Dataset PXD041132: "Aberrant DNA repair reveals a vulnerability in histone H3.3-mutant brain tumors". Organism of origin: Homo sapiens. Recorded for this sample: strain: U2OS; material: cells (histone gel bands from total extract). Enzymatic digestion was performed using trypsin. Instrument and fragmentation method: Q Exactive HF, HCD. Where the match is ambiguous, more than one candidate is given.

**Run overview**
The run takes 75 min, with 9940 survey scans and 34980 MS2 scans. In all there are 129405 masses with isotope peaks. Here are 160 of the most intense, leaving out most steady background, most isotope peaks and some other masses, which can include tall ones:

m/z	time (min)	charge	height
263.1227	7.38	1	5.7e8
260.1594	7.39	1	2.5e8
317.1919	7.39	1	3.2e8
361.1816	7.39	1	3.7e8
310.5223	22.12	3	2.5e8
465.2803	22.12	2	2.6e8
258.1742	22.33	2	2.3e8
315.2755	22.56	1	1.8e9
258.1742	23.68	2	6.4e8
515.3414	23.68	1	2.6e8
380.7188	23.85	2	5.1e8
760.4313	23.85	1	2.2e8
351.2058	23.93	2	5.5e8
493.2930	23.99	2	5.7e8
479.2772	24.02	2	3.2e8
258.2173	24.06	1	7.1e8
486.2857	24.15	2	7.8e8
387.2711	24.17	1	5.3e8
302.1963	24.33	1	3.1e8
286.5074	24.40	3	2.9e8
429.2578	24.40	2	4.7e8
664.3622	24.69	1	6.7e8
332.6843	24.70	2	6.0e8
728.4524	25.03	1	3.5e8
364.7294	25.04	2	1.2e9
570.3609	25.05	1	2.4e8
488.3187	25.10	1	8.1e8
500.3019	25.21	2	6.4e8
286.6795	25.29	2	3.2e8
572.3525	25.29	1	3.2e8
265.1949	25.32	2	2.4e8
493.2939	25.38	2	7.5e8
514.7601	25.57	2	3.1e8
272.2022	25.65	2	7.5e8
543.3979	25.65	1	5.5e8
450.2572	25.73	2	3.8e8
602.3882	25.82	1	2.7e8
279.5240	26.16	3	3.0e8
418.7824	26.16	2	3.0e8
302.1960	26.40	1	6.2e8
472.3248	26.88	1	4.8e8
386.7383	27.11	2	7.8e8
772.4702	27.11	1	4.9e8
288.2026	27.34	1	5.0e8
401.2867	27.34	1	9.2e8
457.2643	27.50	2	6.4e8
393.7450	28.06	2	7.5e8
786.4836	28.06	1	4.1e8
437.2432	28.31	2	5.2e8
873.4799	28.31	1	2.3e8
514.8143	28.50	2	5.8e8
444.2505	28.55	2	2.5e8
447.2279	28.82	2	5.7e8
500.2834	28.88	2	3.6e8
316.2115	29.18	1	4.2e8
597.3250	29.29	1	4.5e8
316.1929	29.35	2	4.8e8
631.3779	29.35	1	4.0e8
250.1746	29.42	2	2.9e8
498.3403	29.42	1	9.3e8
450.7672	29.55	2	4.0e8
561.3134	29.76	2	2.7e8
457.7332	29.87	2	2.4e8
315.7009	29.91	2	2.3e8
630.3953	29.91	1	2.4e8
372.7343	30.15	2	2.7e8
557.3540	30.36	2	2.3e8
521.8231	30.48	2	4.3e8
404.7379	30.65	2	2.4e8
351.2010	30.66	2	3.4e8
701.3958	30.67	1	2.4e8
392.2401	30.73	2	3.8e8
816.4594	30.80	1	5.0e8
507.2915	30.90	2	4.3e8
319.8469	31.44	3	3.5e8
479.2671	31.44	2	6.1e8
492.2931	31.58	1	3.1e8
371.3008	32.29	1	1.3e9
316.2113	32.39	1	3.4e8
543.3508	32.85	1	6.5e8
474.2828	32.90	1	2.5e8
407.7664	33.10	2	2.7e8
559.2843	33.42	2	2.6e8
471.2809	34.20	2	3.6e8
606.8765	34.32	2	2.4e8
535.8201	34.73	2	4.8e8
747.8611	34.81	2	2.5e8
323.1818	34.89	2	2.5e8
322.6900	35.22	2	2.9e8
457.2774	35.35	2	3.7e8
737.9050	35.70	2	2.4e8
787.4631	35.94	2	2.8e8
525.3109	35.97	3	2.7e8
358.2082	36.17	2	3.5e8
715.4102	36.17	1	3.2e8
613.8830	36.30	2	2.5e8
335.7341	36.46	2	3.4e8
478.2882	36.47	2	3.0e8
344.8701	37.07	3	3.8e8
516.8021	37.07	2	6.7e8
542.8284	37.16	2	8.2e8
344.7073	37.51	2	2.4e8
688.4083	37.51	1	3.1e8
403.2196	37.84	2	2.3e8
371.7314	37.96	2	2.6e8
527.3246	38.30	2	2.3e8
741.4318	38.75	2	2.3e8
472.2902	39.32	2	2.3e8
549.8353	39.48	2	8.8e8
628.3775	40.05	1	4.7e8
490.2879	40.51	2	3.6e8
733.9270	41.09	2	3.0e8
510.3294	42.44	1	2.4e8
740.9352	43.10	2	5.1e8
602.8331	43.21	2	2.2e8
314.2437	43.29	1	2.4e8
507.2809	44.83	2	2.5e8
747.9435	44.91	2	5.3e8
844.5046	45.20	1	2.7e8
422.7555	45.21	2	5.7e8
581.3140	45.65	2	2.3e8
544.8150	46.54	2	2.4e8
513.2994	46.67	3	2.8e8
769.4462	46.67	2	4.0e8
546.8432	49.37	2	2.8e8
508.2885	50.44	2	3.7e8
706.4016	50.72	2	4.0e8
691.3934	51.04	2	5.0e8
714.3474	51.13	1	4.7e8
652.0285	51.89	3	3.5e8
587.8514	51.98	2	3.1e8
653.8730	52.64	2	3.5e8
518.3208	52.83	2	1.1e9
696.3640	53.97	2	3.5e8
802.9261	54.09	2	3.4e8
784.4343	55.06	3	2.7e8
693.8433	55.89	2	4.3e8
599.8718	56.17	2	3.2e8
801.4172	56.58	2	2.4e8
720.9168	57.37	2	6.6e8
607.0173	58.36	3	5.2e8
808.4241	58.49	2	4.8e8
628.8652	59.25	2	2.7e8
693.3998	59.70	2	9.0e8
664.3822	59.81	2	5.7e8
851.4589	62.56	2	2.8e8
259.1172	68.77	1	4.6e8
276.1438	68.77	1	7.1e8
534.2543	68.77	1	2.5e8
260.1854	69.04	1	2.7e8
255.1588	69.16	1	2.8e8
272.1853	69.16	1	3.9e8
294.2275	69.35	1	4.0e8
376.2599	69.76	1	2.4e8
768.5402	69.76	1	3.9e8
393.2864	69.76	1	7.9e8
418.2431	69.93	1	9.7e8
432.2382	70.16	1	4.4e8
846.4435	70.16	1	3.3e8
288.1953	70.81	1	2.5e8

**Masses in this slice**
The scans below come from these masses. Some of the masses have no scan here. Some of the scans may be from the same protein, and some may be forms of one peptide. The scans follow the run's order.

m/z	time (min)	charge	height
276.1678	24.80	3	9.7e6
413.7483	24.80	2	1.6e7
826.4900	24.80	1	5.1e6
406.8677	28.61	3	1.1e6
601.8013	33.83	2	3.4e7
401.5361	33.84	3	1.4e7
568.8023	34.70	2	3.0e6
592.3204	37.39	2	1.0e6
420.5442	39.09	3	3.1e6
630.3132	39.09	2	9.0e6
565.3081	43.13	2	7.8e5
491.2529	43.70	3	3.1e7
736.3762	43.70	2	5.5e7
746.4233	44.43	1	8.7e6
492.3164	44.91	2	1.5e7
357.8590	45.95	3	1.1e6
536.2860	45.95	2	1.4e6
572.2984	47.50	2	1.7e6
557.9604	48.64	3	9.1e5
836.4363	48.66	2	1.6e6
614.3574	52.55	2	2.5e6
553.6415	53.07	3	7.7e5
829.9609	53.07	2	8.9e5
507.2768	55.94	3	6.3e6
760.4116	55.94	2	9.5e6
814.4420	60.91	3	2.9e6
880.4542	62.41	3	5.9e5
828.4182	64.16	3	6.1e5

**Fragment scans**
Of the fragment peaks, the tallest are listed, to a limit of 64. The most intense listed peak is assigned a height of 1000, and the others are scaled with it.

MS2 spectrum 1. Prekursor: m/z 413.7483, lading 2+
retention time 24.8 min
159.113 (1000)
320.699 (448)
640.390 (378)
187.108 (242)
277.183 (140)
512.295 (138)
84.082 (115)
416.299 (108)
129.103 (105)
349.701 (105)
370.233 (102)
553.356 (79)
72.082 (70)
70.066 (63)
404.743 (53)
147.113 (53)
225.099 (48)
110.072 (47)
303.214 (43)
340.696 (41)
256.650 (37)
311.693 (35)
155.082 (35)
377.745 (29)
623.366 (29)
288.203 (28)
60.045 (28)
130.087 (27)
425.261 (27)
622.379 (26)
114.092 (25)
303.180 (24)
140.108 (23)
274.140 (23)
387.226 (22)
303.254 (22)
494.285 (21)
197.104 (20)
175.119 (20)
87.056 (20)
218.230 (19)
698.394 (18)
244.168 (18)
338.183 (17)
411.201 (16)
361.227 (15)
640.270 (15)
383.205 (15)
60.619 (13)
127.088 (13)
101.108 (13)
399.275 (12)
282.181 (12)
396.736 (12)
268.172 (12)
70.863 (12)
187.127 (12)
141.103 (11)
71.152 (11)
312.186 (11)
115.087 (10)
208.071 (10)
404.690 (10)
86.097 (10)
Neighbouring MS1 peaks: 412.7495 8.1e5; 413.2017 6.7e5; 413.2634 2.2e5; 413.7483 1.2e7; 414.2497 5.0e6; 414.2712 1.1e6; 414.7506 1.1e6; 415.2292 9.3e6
Peak identities:
147.113  y1 +K
303.214  y2 +R
416.299  y3 +L
553.356  y4 +H
277.183  y4(2+)
640.390  y5 +S
320.699  y5(2+)
370.233  y6(2+) +V
187.108  b2 +SV
274.140  b3 +S
411.201  b4 +H
340.696  b6(2+) +LR
129.103  y1-18
130.087  y1-17
399.275  y3-17
622.379  y5-18
623.366  y5-17
311.693  y5-18(2+)
312.186  y5-17(2+)
361.227  y6-18(2+)
60.045  a1
159.113  a2
383.205  a4
404.743  precursor-18(2+)
197.104  int SH-28
225.099  int SH
338.183  int SHL
494.285  int SHLR
72.082  V immonium
84.082  K-17 immonium
86.097  L/I immonium
101.108  K immonium
110.072  H immonium
Call: SVSHLRK
Confidence: near certain, 99%
From: Annexin A5 (ANXA5, P08758)

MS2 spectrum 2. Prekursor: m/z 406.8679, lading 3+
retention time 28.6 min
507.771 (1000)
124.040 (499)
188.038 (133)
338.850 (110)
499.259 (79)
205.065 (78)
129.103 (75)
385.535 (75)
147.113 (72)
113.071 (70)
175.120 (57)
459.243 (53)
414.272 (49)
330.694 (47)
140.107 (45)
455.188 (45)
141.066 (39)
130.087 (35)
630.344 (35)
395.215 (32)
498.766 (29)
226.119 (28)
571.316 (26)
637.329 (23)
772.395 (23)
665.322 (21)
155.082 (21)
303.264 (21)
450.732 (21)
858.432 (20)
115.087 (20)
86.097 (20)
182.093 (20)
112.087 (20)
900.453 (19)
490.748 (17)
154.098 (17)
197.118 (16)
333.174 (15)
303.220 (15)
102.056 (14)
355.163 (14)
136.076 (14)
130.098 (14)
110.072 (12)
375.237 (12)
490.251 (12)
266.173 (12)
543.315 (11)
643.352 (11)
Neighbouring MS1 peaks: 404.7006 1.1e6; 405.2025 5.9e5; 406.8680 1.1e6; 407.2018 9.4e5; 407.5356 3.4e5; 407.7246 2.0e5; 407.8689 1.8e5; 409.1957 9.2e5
Peak identities:
175.120  y1 +R
375.237  y3 +LS
266.173  y4(2+) +R
330.694  y5(2+) +E
395.215  y6(2+) +E
459.243  y7(2+) +Q
507.771  y8(2+) +P
338.850  y8(3+)
205.065  b2 +GM[Oxidation]
643.352  y5-17
772.395  y6-17
900.453  y7-17
450.732  y7-17(2+)
498.766  y8-18(2+)
499.259  y8-17(2+)
141.066  b2-64
385.535  precursor-64(3+)
226.119  int PQ
355.163  int PQE
86.097  L/I immonium
102.056  E immonium
112.087  R-17 immonium
Call: GM[Oxidation]PQEERLSR
Confidence: near certain, 99%
From: Spliceosome RNA helicase DDX39B (DDX39B, Q13838)

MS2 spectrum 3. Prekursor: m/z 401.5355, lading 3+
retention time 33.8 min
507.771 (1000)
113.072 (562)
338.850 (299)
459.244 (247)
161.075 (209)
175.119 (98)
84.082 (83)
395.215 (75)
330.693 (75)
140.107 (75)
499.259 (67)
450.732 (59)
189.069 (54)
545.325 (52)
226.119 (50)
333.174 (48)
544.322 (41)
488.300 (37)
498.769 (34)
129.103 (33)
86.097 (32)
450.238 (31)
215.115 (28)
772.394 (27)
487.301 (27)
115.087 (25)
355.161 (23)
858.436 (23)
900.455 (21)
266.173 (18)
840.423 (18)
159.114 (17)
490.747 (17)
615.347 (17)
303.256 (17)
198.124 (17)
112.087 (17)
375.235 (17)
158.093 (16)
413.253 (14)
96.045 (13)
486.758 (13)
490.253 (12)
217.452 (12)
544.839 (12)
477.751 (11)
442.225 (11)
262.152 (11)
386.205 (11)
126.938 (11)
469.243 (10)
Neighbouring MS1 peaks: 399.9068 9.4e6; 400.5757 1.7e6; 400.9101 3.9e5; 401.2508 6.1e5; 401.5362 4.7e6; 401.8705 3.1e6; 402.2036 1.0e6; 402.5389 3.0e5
Relative to scan 2, the neutral mass is about 16.00 Da lighter. Shared peaks include that scan's y1, y3, y4(2+), y5(2+), y6(2+), y7(2+), y8(2+) and y8(3+). Shifted by that mass: that scan's b2 to 189.069.
Peak identities:
175.119  y1 +R
262.152  y2 +S
375.235  y3 +L
266.173  y4(2+) +R
330.693  y5(2+) +E
395.215  y6(2+) +E
459.244  y7(2+) +Q
507.771  y8(2+) +P
338.850  y8(3+)
189.069  b2 +GM
158.093  y1-17
772.394  y6-17
900.455  y7-17
450.238  y7-18(2+)
450.732  y7-17(2+)
498.769  y8-18(2+)
499.259  y8-17(2+)
161.075  a2
198.124  int PQ-28
226.119  int PQ
355.161  int PQE
86.097  L/I immonium
112.087  R-17 immonium
Call: GMPQEERLSR
Confidence: near certain, 99%
From: Spliceosome RNA helicase DDX39B (DDX39B, Q13838)

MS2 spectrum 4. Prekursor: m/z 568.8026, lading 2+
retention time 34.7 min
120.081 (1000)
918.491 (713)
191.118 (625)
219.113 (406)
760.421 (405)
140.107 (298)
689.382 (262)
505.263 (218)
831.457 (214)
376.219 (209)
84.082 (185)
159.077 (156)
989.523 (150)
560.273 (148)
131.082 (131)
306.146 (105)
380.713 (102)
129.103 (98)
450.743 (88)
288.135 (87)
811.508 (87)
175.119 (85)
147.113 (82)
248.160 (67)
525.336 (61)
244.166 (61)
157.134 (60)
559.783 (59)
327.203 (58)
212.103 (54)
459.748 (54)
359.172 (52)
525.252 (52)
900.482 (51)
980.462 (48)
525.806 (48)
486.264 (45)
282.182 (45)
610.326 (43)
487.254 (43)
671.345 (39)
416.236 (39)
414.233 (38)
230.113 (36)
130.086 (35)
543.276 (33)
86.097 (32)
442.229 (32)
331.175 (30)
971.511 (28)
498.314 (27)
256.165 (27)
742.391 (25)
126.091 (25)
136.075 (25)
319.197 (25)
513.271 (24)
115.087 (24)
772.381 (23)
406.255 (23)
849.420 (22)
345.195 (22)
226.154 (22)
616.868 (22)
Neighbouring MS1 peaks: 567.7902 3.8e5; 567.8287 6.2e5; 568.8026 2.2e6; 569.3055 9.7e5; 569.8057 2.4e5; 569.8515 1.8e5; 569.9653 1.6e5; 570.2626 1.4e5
Peak identities:
147.113  y1 +K
248.160  y2 +T
319.197  y3 +A
376.219  y4 +G
505.263  y5 +E
689.382  y6 +K[Propionyl]
345.195  y6(2+)
760.421  y7 +A
380.713  y7(2+)
831.457  y8 +A
416.236  y8(2+)
918.491  y9 +S
459.748  y9(2+)
989.523  y10 +A
219.113  b2 +FA
306.146  b3 +S
129.103  y1-18
130.086  y1-17
487.254  y5-18
900.482  y9-18
450.743  y9-18(2+)
971.511  y10-18
486.264  y10-18(2+)
288.135  b3-18
359.172  b4-18
191.118  a2
131.082  int AS-28
159.077  int AS
212.103  int ASA-18
230.113  int ASA
256.165  int AK[Propionyl]
327.203  int AAK[Propionyl]
414.233  int SAAK[Propionyl]
442.229  int AK[Propionyl]EG
84.082  K-17 immonium
120.081  F immonium
Call: FASAAK[Propionyl]EGATK
Confidence: very likely, 90%
From: ADP-ribosylation factor GTPase-activating protein 1 (ARFGAP1, Q8N6T3)

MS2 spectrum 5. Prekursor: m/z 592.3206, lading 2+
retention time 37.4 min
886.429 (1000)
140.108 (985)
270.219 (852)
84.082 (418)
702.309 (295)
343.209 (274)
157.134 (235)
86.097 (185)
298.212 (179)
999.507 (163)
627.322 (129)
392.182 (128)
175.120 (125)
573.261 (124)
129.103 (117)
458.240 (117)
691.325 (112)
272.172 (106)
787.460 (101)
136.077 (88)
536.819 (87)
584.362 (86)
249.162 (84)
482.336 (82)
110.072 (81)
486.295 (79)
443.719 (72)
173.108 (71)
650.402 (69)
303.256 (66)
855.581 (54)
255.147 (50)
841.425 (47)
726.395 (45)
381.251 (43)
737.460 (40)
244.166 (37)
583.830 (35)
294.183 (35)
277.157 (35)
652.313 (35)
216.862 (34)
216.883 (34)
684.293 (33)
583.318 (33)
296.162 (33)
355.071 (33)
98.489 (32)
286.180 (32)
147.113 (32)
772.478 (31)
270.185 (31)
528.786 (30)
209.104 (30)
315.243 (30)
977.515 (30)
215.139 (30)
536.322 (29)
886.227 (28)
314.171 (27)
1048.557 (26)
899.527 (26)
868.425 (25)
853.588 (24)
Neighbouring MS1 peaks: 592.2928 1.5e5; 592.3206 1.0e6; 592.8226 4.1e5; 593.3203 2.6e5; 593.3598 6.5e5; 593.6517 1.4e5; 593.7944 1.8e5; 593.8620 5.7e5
Peak identities:
175.120  y1 +R
272.172  y2 +P
343.209  y3 +A
458.240  y4 +D
573.261  y5 +D
702.309  y6 +E
886.429  y7 +K[Propionyl]
443.719  y7(2+)
999.507  y8 +I
298.212  b2 +K[Propionyl]I
482.336  b3 +K[Propionyl]
726.395  b5 +ED
841.425  b6 +D
255.147  y2-17
684.293  y6-18
868.425  y7-18
157.134  a1
270.219  a2
583.318  precursor-18(2+)
296.162  int K[Propionyl]E-18
314.171  int K[Propionyl]E
86.097  L/I immonium
Call: K[Propionyl]IK[Propionyl]EDDAPR
Confidence: very likely, 90%
From: Transcriptional repressor protein YY1 (YY1, P25490)

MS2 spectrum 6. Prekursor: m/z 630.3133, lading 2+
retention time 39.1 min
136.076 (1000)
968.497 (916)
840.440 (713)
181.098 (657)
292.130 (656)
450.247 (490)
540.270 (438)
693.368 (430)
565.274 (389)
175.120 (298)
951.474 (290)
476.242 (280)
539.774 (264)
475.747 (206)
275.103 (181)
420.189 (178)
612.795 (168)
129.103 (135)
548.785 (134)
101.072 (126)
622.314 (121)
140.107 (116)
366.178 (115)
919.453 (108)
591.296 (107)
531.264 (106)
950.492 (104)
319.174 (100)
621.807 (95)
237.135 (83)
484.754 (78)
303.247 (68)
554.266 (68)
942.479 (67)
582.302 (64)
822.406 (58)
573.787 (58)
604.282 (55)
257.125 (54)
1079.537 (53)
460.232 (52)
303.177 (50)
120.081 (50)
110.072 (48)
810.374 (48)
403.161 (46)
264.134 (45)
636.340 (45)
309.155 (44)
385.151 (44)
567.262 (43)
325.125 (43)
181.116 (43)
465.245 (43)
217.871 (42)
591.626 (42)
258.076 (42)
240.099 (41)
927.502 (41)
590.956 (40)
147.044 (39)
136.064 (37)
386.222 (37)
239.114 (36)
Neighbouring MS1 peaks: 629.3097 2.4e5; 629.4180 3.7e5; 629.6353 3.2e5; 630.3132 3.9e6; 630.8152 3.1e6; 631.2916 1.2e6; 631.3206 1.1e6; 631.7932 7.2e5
Peak identities:
175.120  y1 +R
303.177  y2 +Q
450.247  y3 +F
565.274  y4 +D
693.368  y5 +K
840.440  y6 +F
968.497  y7 +Q
484.754  y7(2+)
548.785  y8(2+) +Q
292.130  b2 +YQ
420.189  b3 +Q
567.262  b4 +F
810.374  b6 +KD
950.492  y7-18
951.474  y7-17
475.747  y7-18(2+)
476.242  y7-17(2+)
1079.537  y8-17
539.774  y8-18(2+)
540.270  y8-17(2+)
275.103  b2-17
403.161  b3-17
264.134  a2
621.807  precursor-17(2+)
257.125  int QQ
101.072  Q immonium
120.081  F immonium
136.076  Y immonium
622.314  precursor-17(2+) M+1
Call: YQQFKDFQR
Confidence: near certain, 99%
From: Spliceosome RNA helicase DDX39B (DDX39B, Q13838) (or a close relative)

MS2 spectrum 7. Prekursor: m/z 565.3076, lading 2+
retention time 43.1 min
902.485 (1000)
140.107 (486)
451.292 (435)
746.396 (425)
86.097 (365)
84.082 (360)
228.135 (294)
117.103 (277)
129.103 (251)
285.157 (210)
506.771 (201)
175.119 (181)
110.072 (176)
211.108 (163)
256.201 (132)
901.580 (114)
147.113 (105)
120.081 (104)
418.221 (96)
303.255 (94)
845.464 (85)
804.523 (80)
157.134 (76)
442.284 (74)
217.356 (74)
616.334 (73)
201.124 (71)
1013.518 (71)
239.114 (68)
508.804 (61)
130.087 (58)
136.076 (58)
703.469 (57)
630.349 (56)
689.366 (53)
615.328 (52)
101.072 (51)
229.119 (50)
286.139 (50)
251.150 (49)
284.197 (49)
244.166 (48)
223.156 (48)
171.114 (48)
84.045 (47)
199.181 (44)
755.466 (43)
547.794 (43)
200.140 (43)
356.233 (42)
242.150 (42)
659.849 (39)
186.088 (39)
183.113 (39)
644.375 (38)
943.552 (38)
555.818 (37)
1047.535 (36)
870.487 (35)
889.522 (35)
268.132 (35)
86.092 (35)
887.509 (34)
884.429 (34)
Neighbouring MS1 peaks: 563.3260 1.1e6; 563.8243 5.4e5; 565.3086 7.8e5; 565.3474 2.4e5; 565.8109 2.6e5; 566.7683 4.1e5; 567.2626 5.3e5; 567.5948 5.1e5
Peak identities:
175.119  y1 +R
418.221  y3 +GW
746.396  y6 +GSK[Propionyl]
845.464  y7 +V
902.485  y8 +G
228.135  b2 +VQ
285.157  b3 +G
1013.518  y9-17
506.771  y9-18(2+)
211.108  b2-17
268.132  b3-17
200.140  a2
84.045  Q-17 immonium
101.072  Q immonium
Call: VQGVGSK[Propionyl]GWR
Confidence: very likely, 90%
From: ADP-ribosylation factor GTPase-activating protein 1 (ARFGAP1, Q8N6T3)

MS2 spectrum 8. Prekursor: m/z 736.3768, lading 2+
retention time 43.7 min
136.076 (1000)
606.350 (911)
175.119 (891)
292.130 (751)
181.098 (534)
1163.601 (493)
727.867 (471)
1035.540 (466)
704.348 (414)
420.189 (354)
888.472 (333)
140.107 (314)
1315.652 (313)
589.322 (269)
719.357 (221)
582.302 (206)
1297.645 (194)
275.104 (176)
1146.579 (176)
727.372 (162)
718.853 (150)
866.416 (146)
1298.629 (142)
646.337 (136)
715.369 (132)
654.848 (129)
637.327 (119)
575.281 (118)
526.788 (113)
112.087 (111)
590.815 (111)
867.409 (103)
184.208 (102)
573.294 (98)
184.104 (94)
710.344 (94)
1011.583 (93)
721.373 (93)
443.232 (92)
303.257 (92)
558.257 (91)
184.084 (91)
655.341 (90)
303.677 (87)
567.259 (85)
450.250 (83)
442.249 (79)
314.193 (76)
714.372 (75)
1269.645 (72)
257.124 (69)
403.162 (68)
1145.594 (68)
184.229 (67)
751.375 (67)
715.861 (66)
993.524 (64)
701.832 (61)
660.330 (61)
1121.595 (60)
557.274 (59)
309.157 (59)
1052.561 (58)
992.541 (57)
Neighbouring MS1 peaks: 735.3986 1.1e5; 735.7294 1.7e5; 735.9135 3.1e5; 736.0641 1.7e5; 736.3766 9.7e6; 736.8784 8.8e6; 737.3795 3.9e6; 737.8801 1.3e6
Against scan 6, the neutral mass is about 212.13 Da heavier. Shared peaks include that scan's b2, b3, b4 and y1. Shifted by that mass, divided by the ion's charge: that scan's y6 to 1052.561 (y7 here), y7(2+) to 590.815 (y8(2+) here), y8(2+) to 654.848 (y9(2+) here).
Peak identities:
175.119  y1 +R
606.350  y4 +FQR
721.373  y5 +D
1052.561  y7 +FK[Propionyl]
526.788  y7(2+)
590.815  y8(2+) +Q
654.848  y9(2+) +Q
292.130  b2 +YQ
420.189  b3 +Q
567.259  b4 +F
751.375  b5 +K[Propionyl]
866.416  b6 +D
1297.645  b9 +FQR
314.193  y2-17
442.249  y3-17
589.322  y4-17
704.348  y5-17
888.472  y6-17
1035.540  y7-17
1163.601  y8-17
582.302  y8-17(2+)
646.337  y9-17(2+)
275.104  b2-17
403.162  b3-17
1269.645  a9
727.372  precursor-18(2+)
727.867  precursor-17(2+)
257.124  int QQ
575.281  int QFK[Propionyl]D
112.087  R-17 immonium
136.076  Y immonium
Call: YQQFK[Propionyl]DFQRR
Confidence: very likely, 90%
From: Spliceosome RNA helicase DDX39B (DDX39B, Q13838) (or a close relative)

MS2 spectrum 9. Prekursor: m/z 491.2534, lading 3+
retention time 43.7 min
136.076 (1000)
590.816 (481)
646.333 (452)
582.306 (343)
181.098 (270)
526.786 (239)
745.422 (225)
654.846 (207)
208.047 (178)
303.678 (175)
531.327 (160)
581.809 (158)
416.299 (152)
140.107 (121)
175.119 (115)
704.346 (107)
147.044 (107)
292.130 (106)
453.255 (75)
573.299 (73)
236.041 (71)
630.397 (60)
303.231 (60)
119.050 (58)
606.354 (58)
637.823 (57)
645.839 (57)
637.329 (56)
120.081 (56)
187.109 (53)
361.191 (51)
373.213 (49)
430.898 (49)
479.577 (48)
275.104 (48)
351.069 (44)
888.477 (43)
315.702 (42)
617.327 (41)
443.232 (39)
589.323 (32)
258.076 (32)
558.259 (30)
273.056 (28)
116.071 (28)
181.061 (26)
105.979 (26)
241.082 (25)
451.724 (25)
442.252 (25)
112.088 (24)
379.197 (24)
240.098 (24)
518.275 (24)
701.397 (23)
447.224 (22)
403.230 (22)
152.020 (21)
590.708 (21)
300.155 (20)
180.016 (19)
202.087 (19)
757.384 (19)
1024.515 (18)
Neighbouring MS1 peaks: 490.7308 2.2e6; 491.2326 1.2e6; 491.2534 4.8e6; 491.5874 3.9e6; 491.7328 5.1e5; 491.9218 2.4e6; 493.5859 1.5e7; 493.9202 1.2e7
Same neutral mass as scan 8, in a different charge state and at about the same time. The peaks in common include that scan's b2, y1, y4, y7(2+), y8(2+) and y9(2+).
Peak identities:
175.119  y1 +R
606.354  y4 +FQR
303.678  y4(2+)
361.191  y5(2+) +D
453.255  y6(2+) +K[Propionyl]
526.786  y7(2+) +F
590.816  y8(2+) +Q
654.846  y9(2+) +Q
292.130  b2 +YQ
442.252  y3-17
589.323  y4-17
704.346  y5-17
888.477  y6-17
518.275  y7-17(2+)
581.809  y8-18(2+)
582.306  y8-17(2+)
645.839  y9-18(2+)
646.333  y9-17(2+)
275.104  b2-17
300.155  int K[Propionyl]D
447.224  int FK[Propionyl]D
112.088  R-17 immonium
120.081  F immonium
136.076  Y immonium
Call: YQQFK[Propionyl]DFQRR
Confidence: very likely, 90%
From: Spliceosome RNA helicase DDX39B (DDX39B, Q13838) (or a close relative)

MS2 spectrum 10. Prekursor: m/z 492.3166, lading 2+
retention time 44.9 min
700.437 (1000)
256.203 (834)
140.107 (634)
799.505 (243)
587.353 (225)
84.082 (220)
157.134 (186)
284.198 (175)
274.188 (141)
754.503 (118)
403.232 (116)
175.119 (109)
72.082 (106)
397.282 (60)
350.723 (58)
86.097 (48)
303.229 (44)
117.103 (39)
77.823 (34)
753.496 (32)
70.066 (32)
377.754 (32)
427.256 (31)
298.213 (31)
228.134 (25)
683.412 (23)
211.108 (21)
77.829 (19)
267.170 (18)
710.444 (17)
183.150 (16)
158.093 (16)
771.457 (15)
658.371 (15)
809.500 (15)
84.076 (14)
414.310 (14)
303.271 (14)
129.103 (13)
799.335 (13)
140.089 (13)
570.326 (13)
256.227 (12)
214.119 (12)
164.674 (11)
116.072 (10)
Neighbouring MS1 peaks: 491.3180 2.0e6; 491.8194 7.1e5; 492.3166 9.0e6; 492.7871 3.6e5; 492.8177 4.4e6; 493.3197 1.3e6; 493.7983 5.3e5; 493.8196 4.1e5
Peak identities:
175.119  y1 +R
274.188  y2 +V
403.232  y3 +E
587.353  y4 +K[Propionyl]
700.437  y5 +L
350.723  y5(2+)
799.505  y6 +V
284.198  b2 +K[Propionyl]V
397.282  b3 +L
710.444  b5 +K[Propionyl]E
158.093  y1-17
570.326  y4-17
683.412  y5-17
267.170  b2-17
157.134  a1
256.203  a2
298.213  int LK[Propionyl]
427.256  int LK[Propionyl]E
72.082  V immonium
86.097  L/I immonium
Call: K[Propionyl]VLK[Propionyl]EVR
Confidence: very likely, 85%
From: ADP-ribosylation factor GTPase-activating protein 1 (ARFGAP1, Q8N6T3)

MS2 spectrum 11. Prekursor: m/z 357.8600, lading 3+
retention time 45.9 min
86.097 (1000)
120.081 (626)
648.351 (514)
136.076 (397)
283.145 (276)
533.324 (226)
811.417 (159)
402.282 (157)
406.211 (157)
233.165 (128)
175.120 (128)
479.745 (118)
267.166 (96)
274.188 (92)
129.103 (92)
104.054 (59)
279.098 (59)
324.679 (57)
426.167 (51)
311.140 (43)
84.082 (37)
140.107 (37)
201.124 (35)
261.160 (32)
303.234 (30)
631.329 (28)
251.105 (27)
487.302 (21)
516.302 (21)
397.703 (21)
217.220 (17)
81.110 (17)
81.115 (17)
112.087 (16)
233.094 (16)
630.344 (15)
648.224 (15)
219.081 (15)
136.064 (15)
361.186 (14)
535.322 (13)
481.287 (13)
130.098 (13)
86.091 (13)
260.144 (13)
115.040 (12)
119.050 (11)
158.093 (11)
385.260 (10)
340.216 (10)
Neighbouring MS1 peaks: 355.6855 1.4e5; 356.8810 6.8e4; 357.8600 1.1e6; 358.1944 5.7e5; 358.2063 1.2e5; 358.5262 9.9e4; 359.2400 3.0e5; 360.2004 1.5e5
Peak identities:
175.120  y1 +R
274.188  y2 +V
402.282  y3 +K
533.324  y4 +M
267.166  y4(2+)
648.351  y5 +D
324.679  y5(2+)
811.417  y6 +Y
406.211  y6(2+)
479.745  y7(2+) +F
261.160  b2 +IF
158.093  y1-17
385.260  y3-17
516.302  y4-17
630.344  y5-18
631.329  y5-17
233.165  a2
251.105  int YD-28
260.144  int MK
279.098  int YD
283.145  int FY-28
311.140  int FY
426.167  int FYD
84.082  K-17 immonium
86.097  L/I immonium
104.054  M immonium
112.087  R-17 immonium
120.081  F immonium
136.076  Y immonium
Call: IFYDMKVR
Confidence: near certain, 99%
From: Destrin (DSTN, P60981)

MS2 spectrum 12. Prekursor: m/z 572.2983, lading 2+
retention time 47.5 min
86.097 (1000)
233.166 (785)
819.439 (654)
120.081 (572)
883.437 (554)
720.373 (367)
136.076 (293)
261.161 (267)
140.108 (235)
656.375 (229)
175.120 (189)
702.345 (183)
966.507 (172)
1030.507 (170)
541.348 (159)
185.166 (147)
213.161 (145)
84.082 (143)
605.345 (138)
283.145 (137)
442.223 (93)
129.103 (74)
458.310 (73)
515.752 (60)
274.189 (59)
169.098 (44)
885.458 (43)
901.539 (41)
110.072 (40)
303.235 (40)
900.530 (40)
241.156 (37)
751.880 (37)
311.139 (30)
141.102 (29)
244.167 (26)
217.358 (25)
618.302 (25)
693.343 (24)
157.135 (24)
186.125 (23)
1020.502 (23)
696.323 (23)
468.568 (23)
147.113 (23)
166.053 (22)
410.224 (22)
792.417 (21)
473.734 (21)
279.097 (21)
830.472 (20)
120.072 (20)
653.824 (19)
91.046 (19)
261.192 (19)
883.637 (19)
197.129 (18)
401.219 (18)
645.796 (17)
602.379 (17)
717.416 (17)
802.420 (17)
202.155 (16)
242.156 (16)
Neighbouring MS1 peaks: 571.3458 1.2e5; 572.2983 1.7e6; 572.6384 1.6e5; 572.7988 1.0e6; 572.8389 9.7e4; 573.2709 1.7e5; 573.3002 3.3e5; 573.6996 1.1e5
Relative to scan 11, this peptide measures about 72.02 Da heavier. Recurring here: that scan's b2, y1 and y2. Moved by the same mass, divided by the ion's charge: that scan's y4 to 605.345, y5 to 720.373, y6 to 883.437, y6(2+) to 442.223, y7(2+) to 515.752.
Peak identities:
175.120  y1 +R
274.189  y2 +V
458.310  y3 +K[Propionyl]
605.345  y4 +M[Oxidation]
720.373  y5 +D
883.437  y6 +Y
442.223  y6(2+)
1030.507  y7 +F
515.752  y7(2+)
261.161  b2 +IF
541.348  y4-64
656.375  y5-64
819.439  y6-64
410.224  y6-64(2+)
966.507  y7-64
233.166  a2
279.097  int YD
283.145  int FY-28
311.139  int FY
86.097  L/I immonium
120.081  F immonium
136.076  Y immonium
Call: IFYDM[Oxidation]K[Propionyl]VR
Confidence: very likely, 90%
From: Destrin (DSTN, P60981)

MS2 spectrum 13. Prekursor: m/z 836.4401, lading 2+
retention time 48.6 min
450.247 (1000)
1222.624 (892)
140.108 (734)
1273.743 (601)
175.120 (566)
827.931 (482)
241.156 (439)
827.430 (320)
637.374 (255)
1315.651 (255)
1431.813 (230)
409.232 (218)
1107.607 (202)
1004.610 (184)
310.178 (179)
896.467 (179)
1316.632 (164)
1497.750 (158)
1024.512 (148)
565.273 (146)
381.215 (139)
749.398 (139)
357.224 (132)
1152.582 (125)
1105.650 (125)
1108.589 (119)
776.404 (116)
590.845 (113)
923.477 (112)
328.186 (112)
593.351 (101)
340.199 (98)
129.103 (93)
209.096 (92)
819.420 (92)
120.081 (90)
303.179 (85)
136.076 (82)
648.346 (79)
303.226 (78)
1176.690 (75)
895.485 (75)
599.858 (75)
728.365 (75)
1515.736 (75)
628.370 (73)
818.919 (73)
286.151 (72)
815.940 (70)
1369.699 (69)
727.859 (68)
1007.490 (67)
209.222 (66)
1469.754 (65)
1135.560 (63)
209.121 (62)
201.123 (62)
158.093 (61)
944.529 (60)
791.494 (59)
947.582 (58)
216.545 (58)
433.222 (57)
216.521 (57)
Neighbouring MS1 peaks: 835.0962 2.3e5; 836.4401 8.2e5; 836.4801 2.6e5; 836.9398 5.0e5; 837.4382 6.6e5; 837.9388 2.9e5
Against scan 6, this peptide measures about 412.25 Da heavier. Recurring here: scan 6's y1, y2, y3 and y4. Shifted by that mass: scan 6's b6 to 1222.624 (b9 here).
Peak identities:
175.120  y1 +R
303.179  y2 +Q
450.247  y3 +F
565.273  y4 +D
749.398  y5 +K[Propionyl]
896.467  y6 +F
1024.512  y7 +Q
1152.582  y8 +Q
1315.651  y9 +Y
201.123  b2 +LS
357.224  b3 +R
648.346  b5 +YQ
776.404  b6 +Q
923.477  b7 +F
1107.607  b8 +K[Propionyl]
1222.624  b9 +D
1369.699  b10 +F
1497.750  b11 +Q
158.093  y1-17
286.151  y2-17
433.222  y3-17
1007.490  y7-17
1135.560  y8-17
727.859  y10-17(2+)
340.199  b3-17
895.485  a7
1469.754  a11
827.430  precursor-18(2+)
827.931  precursor-17(2+)
120.081  F immonium
136.076  Y immonium
728.365  y10-17(2+) M+1
Call: LSRYQQFK[Propionyl]DFQR
Confidence: very likely, 90%
From: Spliceosome RNA helicase DDX39B (DDX39B, Q13838) (or a close relative)

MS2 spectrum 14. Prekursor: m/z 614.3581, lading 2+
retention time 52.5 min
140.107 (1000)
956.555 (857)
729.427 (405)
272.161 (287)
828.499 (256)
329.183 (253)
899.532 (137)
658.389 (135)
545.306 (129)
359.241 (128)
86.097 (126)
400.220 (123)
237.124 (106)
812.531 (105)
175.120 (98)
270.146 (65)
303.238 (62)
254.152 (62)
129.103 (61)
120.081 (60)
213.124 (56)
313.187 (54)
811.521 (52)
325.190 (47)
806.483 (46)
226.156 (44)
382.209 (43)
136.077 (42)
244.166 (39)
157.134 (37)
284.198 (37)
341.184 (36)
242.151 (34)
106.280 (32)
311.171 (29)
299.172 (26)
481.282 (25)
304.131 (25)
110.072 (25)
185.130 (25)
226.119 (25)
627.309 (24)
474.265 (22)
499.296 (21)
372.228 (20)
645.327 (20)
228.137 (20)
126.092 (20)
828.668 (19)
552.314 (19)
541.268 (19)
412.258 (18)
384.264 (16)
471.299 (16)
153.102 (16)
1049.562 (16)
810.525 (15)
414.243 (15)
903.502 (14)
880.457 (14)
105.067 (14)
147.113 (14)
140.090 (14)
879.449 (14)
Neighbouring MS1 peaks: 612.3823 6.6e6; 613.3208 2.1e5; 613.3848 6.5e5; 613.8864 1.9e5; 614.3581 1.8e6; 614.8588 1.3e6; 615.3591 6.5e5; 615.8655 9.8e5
Peak identities:
175.120  y1 +R
359.241  y3 +AI
474.265  y4 +D
545.306  y5 +A
658.389  y6 +I
729.427  y7 +A
828.499  y8 +V
899.532  y9 +A
956.555  y10 +G
272.161  b2 +SK[Propionyl]
329.183  b3 +G
400.220  b4 +A
254.152  b2-18
311.171  b3-18
382.209  b4-18
481.282  b5-18
552.314  b6-18
244.166  a2
372.228  a4
157.134  int AI-28
185.130  int AI
228.137  int GAV
242.151  int K[Propionyl]G
284.198  int VAI
299.172  int GAVA
313.187  int K[Propionyl]GA
412.258  int K[Propionyl]GAV
86.097  L/I immonium
Call: SK[Propionyl]GAVAIADAIR
Confidence: very likely, 90%
From: Ran GTPase-activating protein 1 (RANGAP1, P46060)

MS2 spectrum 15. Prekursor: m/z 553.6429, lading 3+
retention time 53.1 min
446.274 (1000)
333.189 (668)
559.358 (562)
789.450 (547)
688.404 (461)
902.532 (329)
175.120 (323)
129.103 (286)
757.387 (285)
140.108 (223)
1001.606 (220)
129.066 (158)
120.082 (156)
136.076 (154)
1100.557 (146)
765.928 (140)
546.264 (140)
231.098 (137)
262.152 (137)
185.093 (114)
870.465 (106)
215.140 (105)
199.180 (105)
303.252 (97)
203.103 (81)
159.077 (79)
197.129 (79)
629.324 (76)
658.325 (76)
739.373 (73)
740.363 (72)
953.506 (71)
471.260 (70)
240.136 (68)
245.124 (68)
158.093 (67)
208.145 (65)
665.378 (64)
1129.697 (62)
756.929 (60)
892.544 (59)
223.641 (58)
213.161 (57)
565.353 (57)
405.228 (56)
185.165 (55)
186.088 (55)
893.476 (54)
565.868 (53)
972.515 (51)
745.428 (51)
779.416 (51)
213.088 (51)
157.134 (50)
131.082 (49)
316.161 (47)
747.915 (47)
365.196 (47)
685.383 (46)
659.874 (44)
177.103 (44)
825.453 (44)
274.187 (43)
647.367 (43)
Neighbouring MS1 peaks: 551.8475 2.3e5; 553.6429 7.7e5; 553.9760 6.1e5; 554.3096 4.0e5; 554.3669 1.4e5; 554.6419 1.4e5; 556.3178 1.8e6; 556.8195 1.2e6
Peak identities:
175.120  y1 +R
262.152  y2 +S
333.189  y3 +A
446.274  y4 +I
223.641  y4(2+)
559.358  y5 +I
688.404  y6 +E
789.450  y7 +T
902.532  y8 +L
1001.606  y9 +V
1129.697  y10 +K
565.353  y10(2+)
765.928  y14(2+)
129.066  b2 +GA
186.088  b3 +G
658.325  b7
757.387  b8 +V
870.465  b9 +L
1100.557  b11 +TE
245.124  y2-17
316.161  y3-17
756.929  y14-18(2+)
739.373  b8-18
740.363  b8-17
953.506  b10-18
158.093  a3
131.082  int GT-28
159.077  int GT
185.165  int VL-28
197.129  int LT-18
203.103  int TE-28
213.088  int TE-18
213.161  int VL
215.140  int LT
231.098  int TE
471.260  int NEKV
Call: GAGTNEKVLTEIIASR
Confidence: near certain, 99%
From: Annexin A5 (ANXA5, P08758)

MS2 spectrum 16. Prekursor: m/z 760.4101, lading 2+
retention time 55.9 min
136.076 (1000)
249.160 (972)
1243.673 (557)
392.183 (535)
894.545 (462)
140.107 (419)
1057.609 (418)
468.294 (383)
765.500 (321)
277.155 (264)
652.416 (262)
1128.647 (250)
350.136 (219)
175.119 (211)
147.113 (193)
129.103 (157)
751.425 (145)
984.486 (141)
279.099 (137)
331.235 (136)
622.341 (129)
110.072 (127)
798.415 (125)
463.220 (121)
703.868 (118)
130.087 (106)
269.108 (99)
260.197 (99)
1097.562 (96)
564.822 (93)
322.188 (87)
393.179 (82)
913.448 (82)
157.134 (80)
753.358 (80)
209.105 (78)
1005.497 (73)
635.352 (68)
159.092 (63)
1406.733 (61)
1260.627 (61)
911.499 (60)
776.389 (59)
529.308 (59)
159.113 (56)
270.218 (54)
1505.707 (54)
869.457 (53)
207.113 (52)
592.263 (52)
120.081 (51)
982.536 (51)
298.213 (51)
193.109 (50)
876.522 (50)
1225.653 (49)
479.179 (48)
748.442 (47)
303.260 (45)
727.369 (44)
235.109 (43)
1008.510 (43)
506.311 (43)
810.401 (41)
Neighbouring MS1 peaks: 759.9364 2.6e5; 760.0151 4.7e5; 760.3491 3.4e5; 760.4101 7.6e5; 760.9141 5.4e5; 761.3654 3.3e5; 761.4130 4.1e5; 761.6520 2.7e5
Peak identities:
147.113  y1 +K
260.197  y2 +L
331.235  y3 +A
468.294  y4 +H
652.416  y5 +K[Propionyl]
765.500  y6 +L
894.545  y7 +E
1057.609  y8 +Y
529.308  y8(2+)
1128.647  y9 +A
564.822  y9(2+)
1243.673  y10 +D
622.341  y10(2+)
1406.733  y11 +Y
703.868  y11(2+)
277.155  b2 +LY
392.183  b3 +D
463.220  b4 +A
1260.627  b10
129.103  y1-18
130.087  y1-17
1225.653  y10-18
249.160  a2
207.113  int AY-28
209.105  int HA
235.109  int AY
270.218  int LK[Propionyl]-28
279.099  int YD
298.213  int LK[Propionyl]
322.188  int K[Propionyl]H
350.136  int YDA
479.179  int DAYE
506.311  int LK[Propionyl]HA
110.072  H immonium
136.076  Y immonium
Call: LYDAYELK[Propionyl]HALK
Confidence: very likely, 90%
From: Annexin A5 (ANXA5, P08758)

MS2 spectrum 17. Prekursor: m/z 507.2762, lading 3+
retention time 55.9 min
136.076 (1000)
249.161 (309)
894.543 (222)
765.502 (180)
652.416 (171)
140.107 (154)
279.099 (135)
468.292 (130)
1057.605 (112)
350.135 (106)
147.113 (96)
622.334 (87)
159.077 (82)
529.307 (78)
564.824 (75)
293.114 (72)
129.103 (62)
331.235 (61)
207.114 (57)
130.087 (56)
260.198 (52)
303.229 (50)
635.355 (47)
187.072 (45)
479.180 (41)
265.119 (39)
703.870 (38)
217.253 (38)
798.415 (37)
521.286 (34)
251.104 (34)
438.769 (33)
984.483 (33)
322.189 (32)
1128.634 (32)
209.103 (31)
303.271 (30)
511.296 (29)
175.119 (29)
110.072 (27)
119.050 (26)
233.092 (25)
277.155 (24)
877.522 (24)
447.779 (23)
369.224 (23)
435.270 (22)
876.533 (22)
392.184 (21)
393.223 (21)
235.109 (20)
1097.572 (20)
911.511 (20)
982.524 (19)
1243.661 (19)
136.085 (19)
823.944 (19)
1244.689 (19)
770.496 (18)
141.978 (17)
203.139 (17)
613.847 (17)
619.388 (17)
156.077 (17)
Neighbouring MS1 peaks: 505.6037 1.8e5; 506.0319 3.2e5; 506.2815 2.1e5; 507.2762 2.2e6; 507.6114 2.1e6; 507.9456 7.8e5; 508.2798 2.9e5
The same neutral mass as scan 16, at another charge and at about the same time. Recurring here: that scan's y7, y8, y8(2+), y9, y9(2+), y10, y10(2+) and y11(2+).
Peak identities:
147.113  y1 +K
260.198  y2 +L
331.235  y3 +A
468.292  y4 +H
652.416  y5 +K[Propionyl]
765.502  y6 +L
894.543  y7 +E
447.779  y7(2+)
1057.605  y8 +Y
529.307  y8(2+)
1128.634  y9 +A
564.824  y9(2+)
1243.661  y10 +D
622.334  y10(2+)
703.870  y11(2+) +Y
277.155  b2 +LY
392.184  b3 +D
129.103  y1-18
130.087  y1-17
876.533  y7-18
877.522  y7-17
438.769  y7-18(2+)
249.161  a2
159.077  int DA-28
187.072  int DA
207.114  int AY-28
209.103  int HA
235.109  int AY
251.104  int YD-28
265.119  int YE-28
279.099  int YD
293.114  int YE
322.189  int K[Propionyl]H
350.135  int YDA
393.223  int K[Propionyl]HA
435.270  int LK[Propionyl]H
479.180  int DAYE
110.072  H immonium
136.076  Y immonium
Call: LYDAYELK[Propionyl]HALK
Confidence: very likely, 90%
From: Annexin A5 (ANXA5, P08758)

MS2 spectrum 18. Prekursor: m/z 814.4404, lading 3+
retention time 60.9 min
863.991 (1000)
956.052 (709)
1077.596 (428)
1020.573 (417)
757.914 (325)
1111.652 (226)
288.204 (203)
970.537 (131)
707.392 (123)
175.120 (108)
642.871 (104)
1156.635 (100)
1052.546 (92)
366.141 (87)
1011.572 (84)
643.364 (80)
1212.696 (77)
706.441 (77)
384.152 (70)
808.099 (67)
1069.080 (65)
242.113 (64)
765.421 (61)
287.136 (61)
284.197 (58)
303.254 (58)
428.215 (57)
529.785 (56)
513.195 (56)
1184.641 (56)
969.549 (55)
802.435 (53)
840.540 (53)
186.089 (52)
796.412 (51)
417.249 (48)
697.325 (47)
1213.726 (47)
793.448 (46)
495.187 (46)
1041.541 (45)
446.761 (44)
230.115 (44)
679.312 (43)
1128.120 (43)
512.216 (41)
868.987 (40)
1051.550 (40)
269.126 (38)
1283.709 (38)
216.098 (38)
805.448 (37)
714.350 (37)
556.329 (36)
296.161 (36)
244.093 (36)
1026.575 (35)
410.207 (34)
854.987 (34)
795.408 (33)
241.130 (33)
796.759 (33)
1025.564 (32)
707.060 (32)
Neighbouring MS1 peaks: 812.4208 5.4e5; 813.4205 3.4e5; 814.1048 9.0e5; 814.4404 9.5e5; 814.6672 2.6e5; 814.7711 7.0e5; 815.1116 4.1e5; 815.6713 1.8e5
Peak identities:
175.120  y1 +R
288.204  y2 +L
417.249  y3 +E
529.785  y9(2+)
642.871  y11(2+) +II
707.392  y12(2+) +E
757.914  y13(2+) +T
863.991  y15(2+) +VL
956.052  y16(2+) +K[Propionyl]
1020.573  y17(2+) +E
1077.596  y18(2+) +N
1128.120  y19(2+) +T
1156.635  y20(2+) +G
186.089  b3 +GAG
287.136  b4 +T
714.350  b7 +NEK[Propionyl]
1041.541  y9-17
805.448  y14-18(2+)
854.987  y15-18(2+)
1011.572  y17-18(2+)
1069.080  y18-17(2+)
269.126  b4-18
384.152  b5-17
512.216  b6-18
513.195  b6-17
697.325  b7-17
795.408  b8-18
808.099  precursor-18(3+)
216.098  int TN
230.115  int AGT
244.093  int NE
284.197  int K[Propionyl]V
410.207  int NEK[Propionyl]-18
428.215  int NEK[Propionyl]
796.412  b8-18 M+1
Call: GAGTNEK[Propionyl]VLTEIIASRTPEELR at M+1
Confidence: very likely, 90%
From: Annexin A5 (ANXA5, P08758)

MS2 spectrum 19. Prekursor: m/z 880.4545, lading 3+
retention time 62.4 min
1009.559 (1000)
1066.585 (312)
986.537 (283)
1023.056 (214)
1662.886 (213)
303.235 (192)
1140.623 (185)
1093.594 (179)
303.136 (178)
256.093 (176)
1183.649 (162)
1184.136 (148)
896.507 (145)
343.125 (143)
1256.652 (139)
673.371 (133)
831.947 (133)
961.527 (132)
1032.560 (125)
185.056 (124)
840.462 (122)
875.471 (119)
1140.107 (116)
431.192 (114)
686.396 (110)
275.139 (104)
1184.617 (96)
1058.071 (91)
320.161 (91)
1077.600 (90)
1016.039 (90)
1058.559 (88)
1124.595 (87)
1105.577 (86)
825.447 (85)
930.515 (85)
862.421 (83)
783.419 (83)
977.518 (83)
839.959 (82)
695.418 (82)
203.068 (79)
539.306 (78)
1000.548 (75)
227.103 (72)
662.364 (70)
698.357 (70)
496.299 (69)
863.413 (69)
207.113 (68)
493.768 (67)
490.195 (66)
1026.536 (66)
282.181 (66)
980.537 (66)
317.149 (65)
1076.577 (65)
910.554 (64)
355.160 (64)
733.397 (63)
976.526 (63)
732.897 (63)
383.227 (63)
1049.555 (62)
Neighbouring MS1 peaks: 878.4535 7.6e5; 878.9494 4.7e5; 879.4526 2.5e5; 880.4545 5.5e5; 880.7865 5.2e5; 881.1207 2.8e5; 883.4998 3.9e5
Peak identities:
986.537  y8
493.768  y8(2+)
732.897  y12(2+)
783.419  y13(2+) +T
839.959  y14(2+) +L
896.507  y15(2+) +L
1009.559  y17(2+) +PE
1066.585  y18(2+) +N
1140.107  y19(2+) +F
1183.649  y20(2+) +S
203.068  b2 +DS
825.447  y6-17
1000.548  y17-18(2+)
1058.071  y18-17(2+)
185.056  b2-18
256.093  b3-18
343.125  b4-18
490.195  b5-18
227.103  int PE
733.397  y12(2+) M+1
840.462  y14(2+) M+1
Call: DSASFNPELLTHILDGSPEK[Propionyl]TRR
Confidence: toss-up, 40%
From: Peroxisomal acyl-coenzyme A oxidase 1 (ACOX1, Q15067), if the peptide is right

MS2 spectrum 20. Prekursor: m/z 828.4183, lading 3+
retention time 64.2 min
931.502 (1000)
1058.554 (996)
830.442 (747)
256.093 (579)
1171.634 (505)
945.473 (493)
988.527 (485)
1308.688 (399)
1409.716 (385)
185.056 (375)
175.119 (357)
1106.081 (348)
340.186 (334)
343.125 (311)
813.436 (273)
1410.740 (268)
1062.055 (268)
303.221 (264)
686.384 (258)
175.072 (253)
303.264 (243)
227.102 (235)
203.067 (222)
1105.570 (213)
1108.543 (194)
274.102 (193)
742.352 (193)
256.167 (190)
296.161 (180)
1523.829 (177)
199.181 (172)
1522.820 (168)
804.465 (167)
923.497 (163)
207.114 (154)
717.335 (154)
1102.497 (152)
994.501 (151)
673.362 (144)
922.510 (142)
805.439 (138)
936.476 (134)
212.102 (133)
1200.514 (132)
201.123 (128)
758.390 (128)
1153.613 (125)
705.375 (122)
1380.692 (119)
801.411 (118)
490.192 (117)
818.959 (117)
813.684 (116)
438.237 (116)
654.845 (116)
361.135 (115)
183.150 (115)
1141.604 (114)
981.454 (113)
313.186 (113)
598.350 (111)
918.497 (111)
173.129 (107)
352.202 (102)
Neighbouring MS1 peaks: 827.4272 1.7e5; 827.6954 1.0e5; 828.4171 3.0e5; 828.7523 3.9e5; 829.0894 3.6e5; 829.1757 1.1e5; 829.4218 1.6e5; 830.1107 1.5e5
Peak identities:
175.119  y1 +R
686.384  y5
830.442  y7 +GS
945.473  y8 +D
1058.554  y9 +L
1171.634  y10 +I
1308.688  y11 +H
654.845  y11(2+)
1409.716  y12 +T
705.375  y12(2+)
1522.820  y13 +L
931.502  y16(2+) +PEL
988.527  y17(2+) +N
1062.055  y18(2+) +F
1105.570  y19(2+) +S
203.067  b2 +DS
274.102  b3 +A
361.135  b4 +S
1153.613  y10-18
922.510  y16-18(2+)
185.056  b2-18
256.093  b3-18
343.125  b4-18
490.192  b5-18
175.072  a2
212.102  int NP
227.102  int PE
340.186  int PEL
1106.081  y19(2+) M+1
1523.829  y13 M+1
Call: DSASFNPELLTHILDGSPEK[Propionyl]TR
Confidence: likely, 80%
From: Peroxisomal acyl-coenzyme A oxidase 1 (ACOX1, Q15067), if the peptide is right

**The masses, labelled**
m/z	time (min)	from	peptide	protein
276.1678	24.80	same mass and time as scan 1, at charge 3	SVSHLRK	ANXA5
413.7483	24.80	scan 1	SVSHLRK	ANXA5
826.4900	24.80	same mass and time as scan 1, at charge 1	SVSHLRK	ANXA5
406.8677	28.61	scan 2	GM[Oxidation]PQEERLSR	DDX39B
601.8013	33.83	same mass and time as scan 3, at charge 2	GMPQEERLSR	DDX39B
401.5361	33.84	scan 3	GMPQEERLSR	DDX39B
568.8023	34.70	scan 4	FASAAK[Propionyl]EGATK	ARFGAP1
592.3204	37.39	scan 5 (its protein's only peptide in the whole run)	K[Propionyl]IK[Propionyl]EDDAPR	YY1 (rests on one peptide)
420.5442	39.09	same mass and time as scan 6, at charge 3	YQQFKDFQR	DDX39B (or a close relative)
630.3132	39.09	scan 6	YQQFKDFQR	DDX39B (or a close relative)
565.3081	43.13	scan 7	VQGVGSK[Propionyl]GWR	ARFGAP1
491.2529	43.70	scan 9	YQQFK[Propionyl]DFQRR	DDX39B (or a close relative)
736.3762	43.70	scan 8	YQQFK[Propionyl]DFQRR	DDX39B (or a close relative)
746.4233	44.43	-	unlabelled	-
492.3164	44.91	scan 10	K[Propionyl]VLK[Propionyl]EVR	ARFGAP1
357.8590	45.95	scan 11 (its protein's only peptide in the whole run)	IFYDMKVR	DSTN (rests on one peptide)
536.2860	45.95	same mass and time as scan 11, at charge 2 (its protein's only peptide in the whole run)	IFYDMKVR	DSTN (rests on one peptide)
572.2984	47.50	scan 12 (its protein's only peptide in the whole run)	IFYDM[Oxidation]K[Propionyl]VR	DSTN (rests on one peptide)
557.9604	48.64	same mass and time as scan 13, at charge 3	LSRYQQFK[Propionyl]DFQR	DDX39B (or a close relative)
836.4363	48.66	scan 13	LSRYQQFK[Propionyl]DFQR	DDX39B (or a close relative)
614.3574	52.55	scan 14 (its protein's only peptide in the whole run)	SK[Propionyl]GAVAIADAIR	RANGAP1 (rests on one peptide)
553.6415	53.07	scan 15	GAGTNEKVLTEIIASR	ANXA5
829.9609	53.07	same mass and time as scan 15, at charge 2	GAGTNEKVLTEIIASR	ANXA5
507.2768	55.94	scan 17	LYDAYELK[Propionyl]HALK	ANXA5
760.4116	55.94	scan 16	LYDAYELK[Propionyl]HALK	ANXA5
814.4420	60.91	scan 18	GAGTNEK[Propionyl]VLTEIIASRTPEELR at M+1	ANXA5
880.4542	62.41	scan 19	DSASFNPELLTHILDGSPEK[Propionyl]TRR (only a guess)	ACOX1, if the peptide is right
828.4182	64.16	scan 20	DSASFNPELLTHILDGSPEK[Propionyl]TR (uncertain)	ACOX1, if the peptide is right

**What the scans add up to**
- Scans 1, 15, 16, 17 and 18: 4 peptides of Annexin A5 (ANXA5, P08758). These scans cover residues 90-123 and 202-208 of its 320 residues.
- Scans 2, 3, 6, 8, 9 and 13: 4 peptides of Spliceosome RNA helicase DDX39B (DDX39B, Q13838). These scans cover residues 320-339 of its 428 residues. 3 of the peptides could also come from a close relative.
- Scans 4, 7 and 10: 3 peptides of ADP-ribosylation factor GTPase-activating protein 1 (ARFGAP1, Q8N6T3). These scans cover residues 8-14, 221-231 and 279-288 of its 406 residues.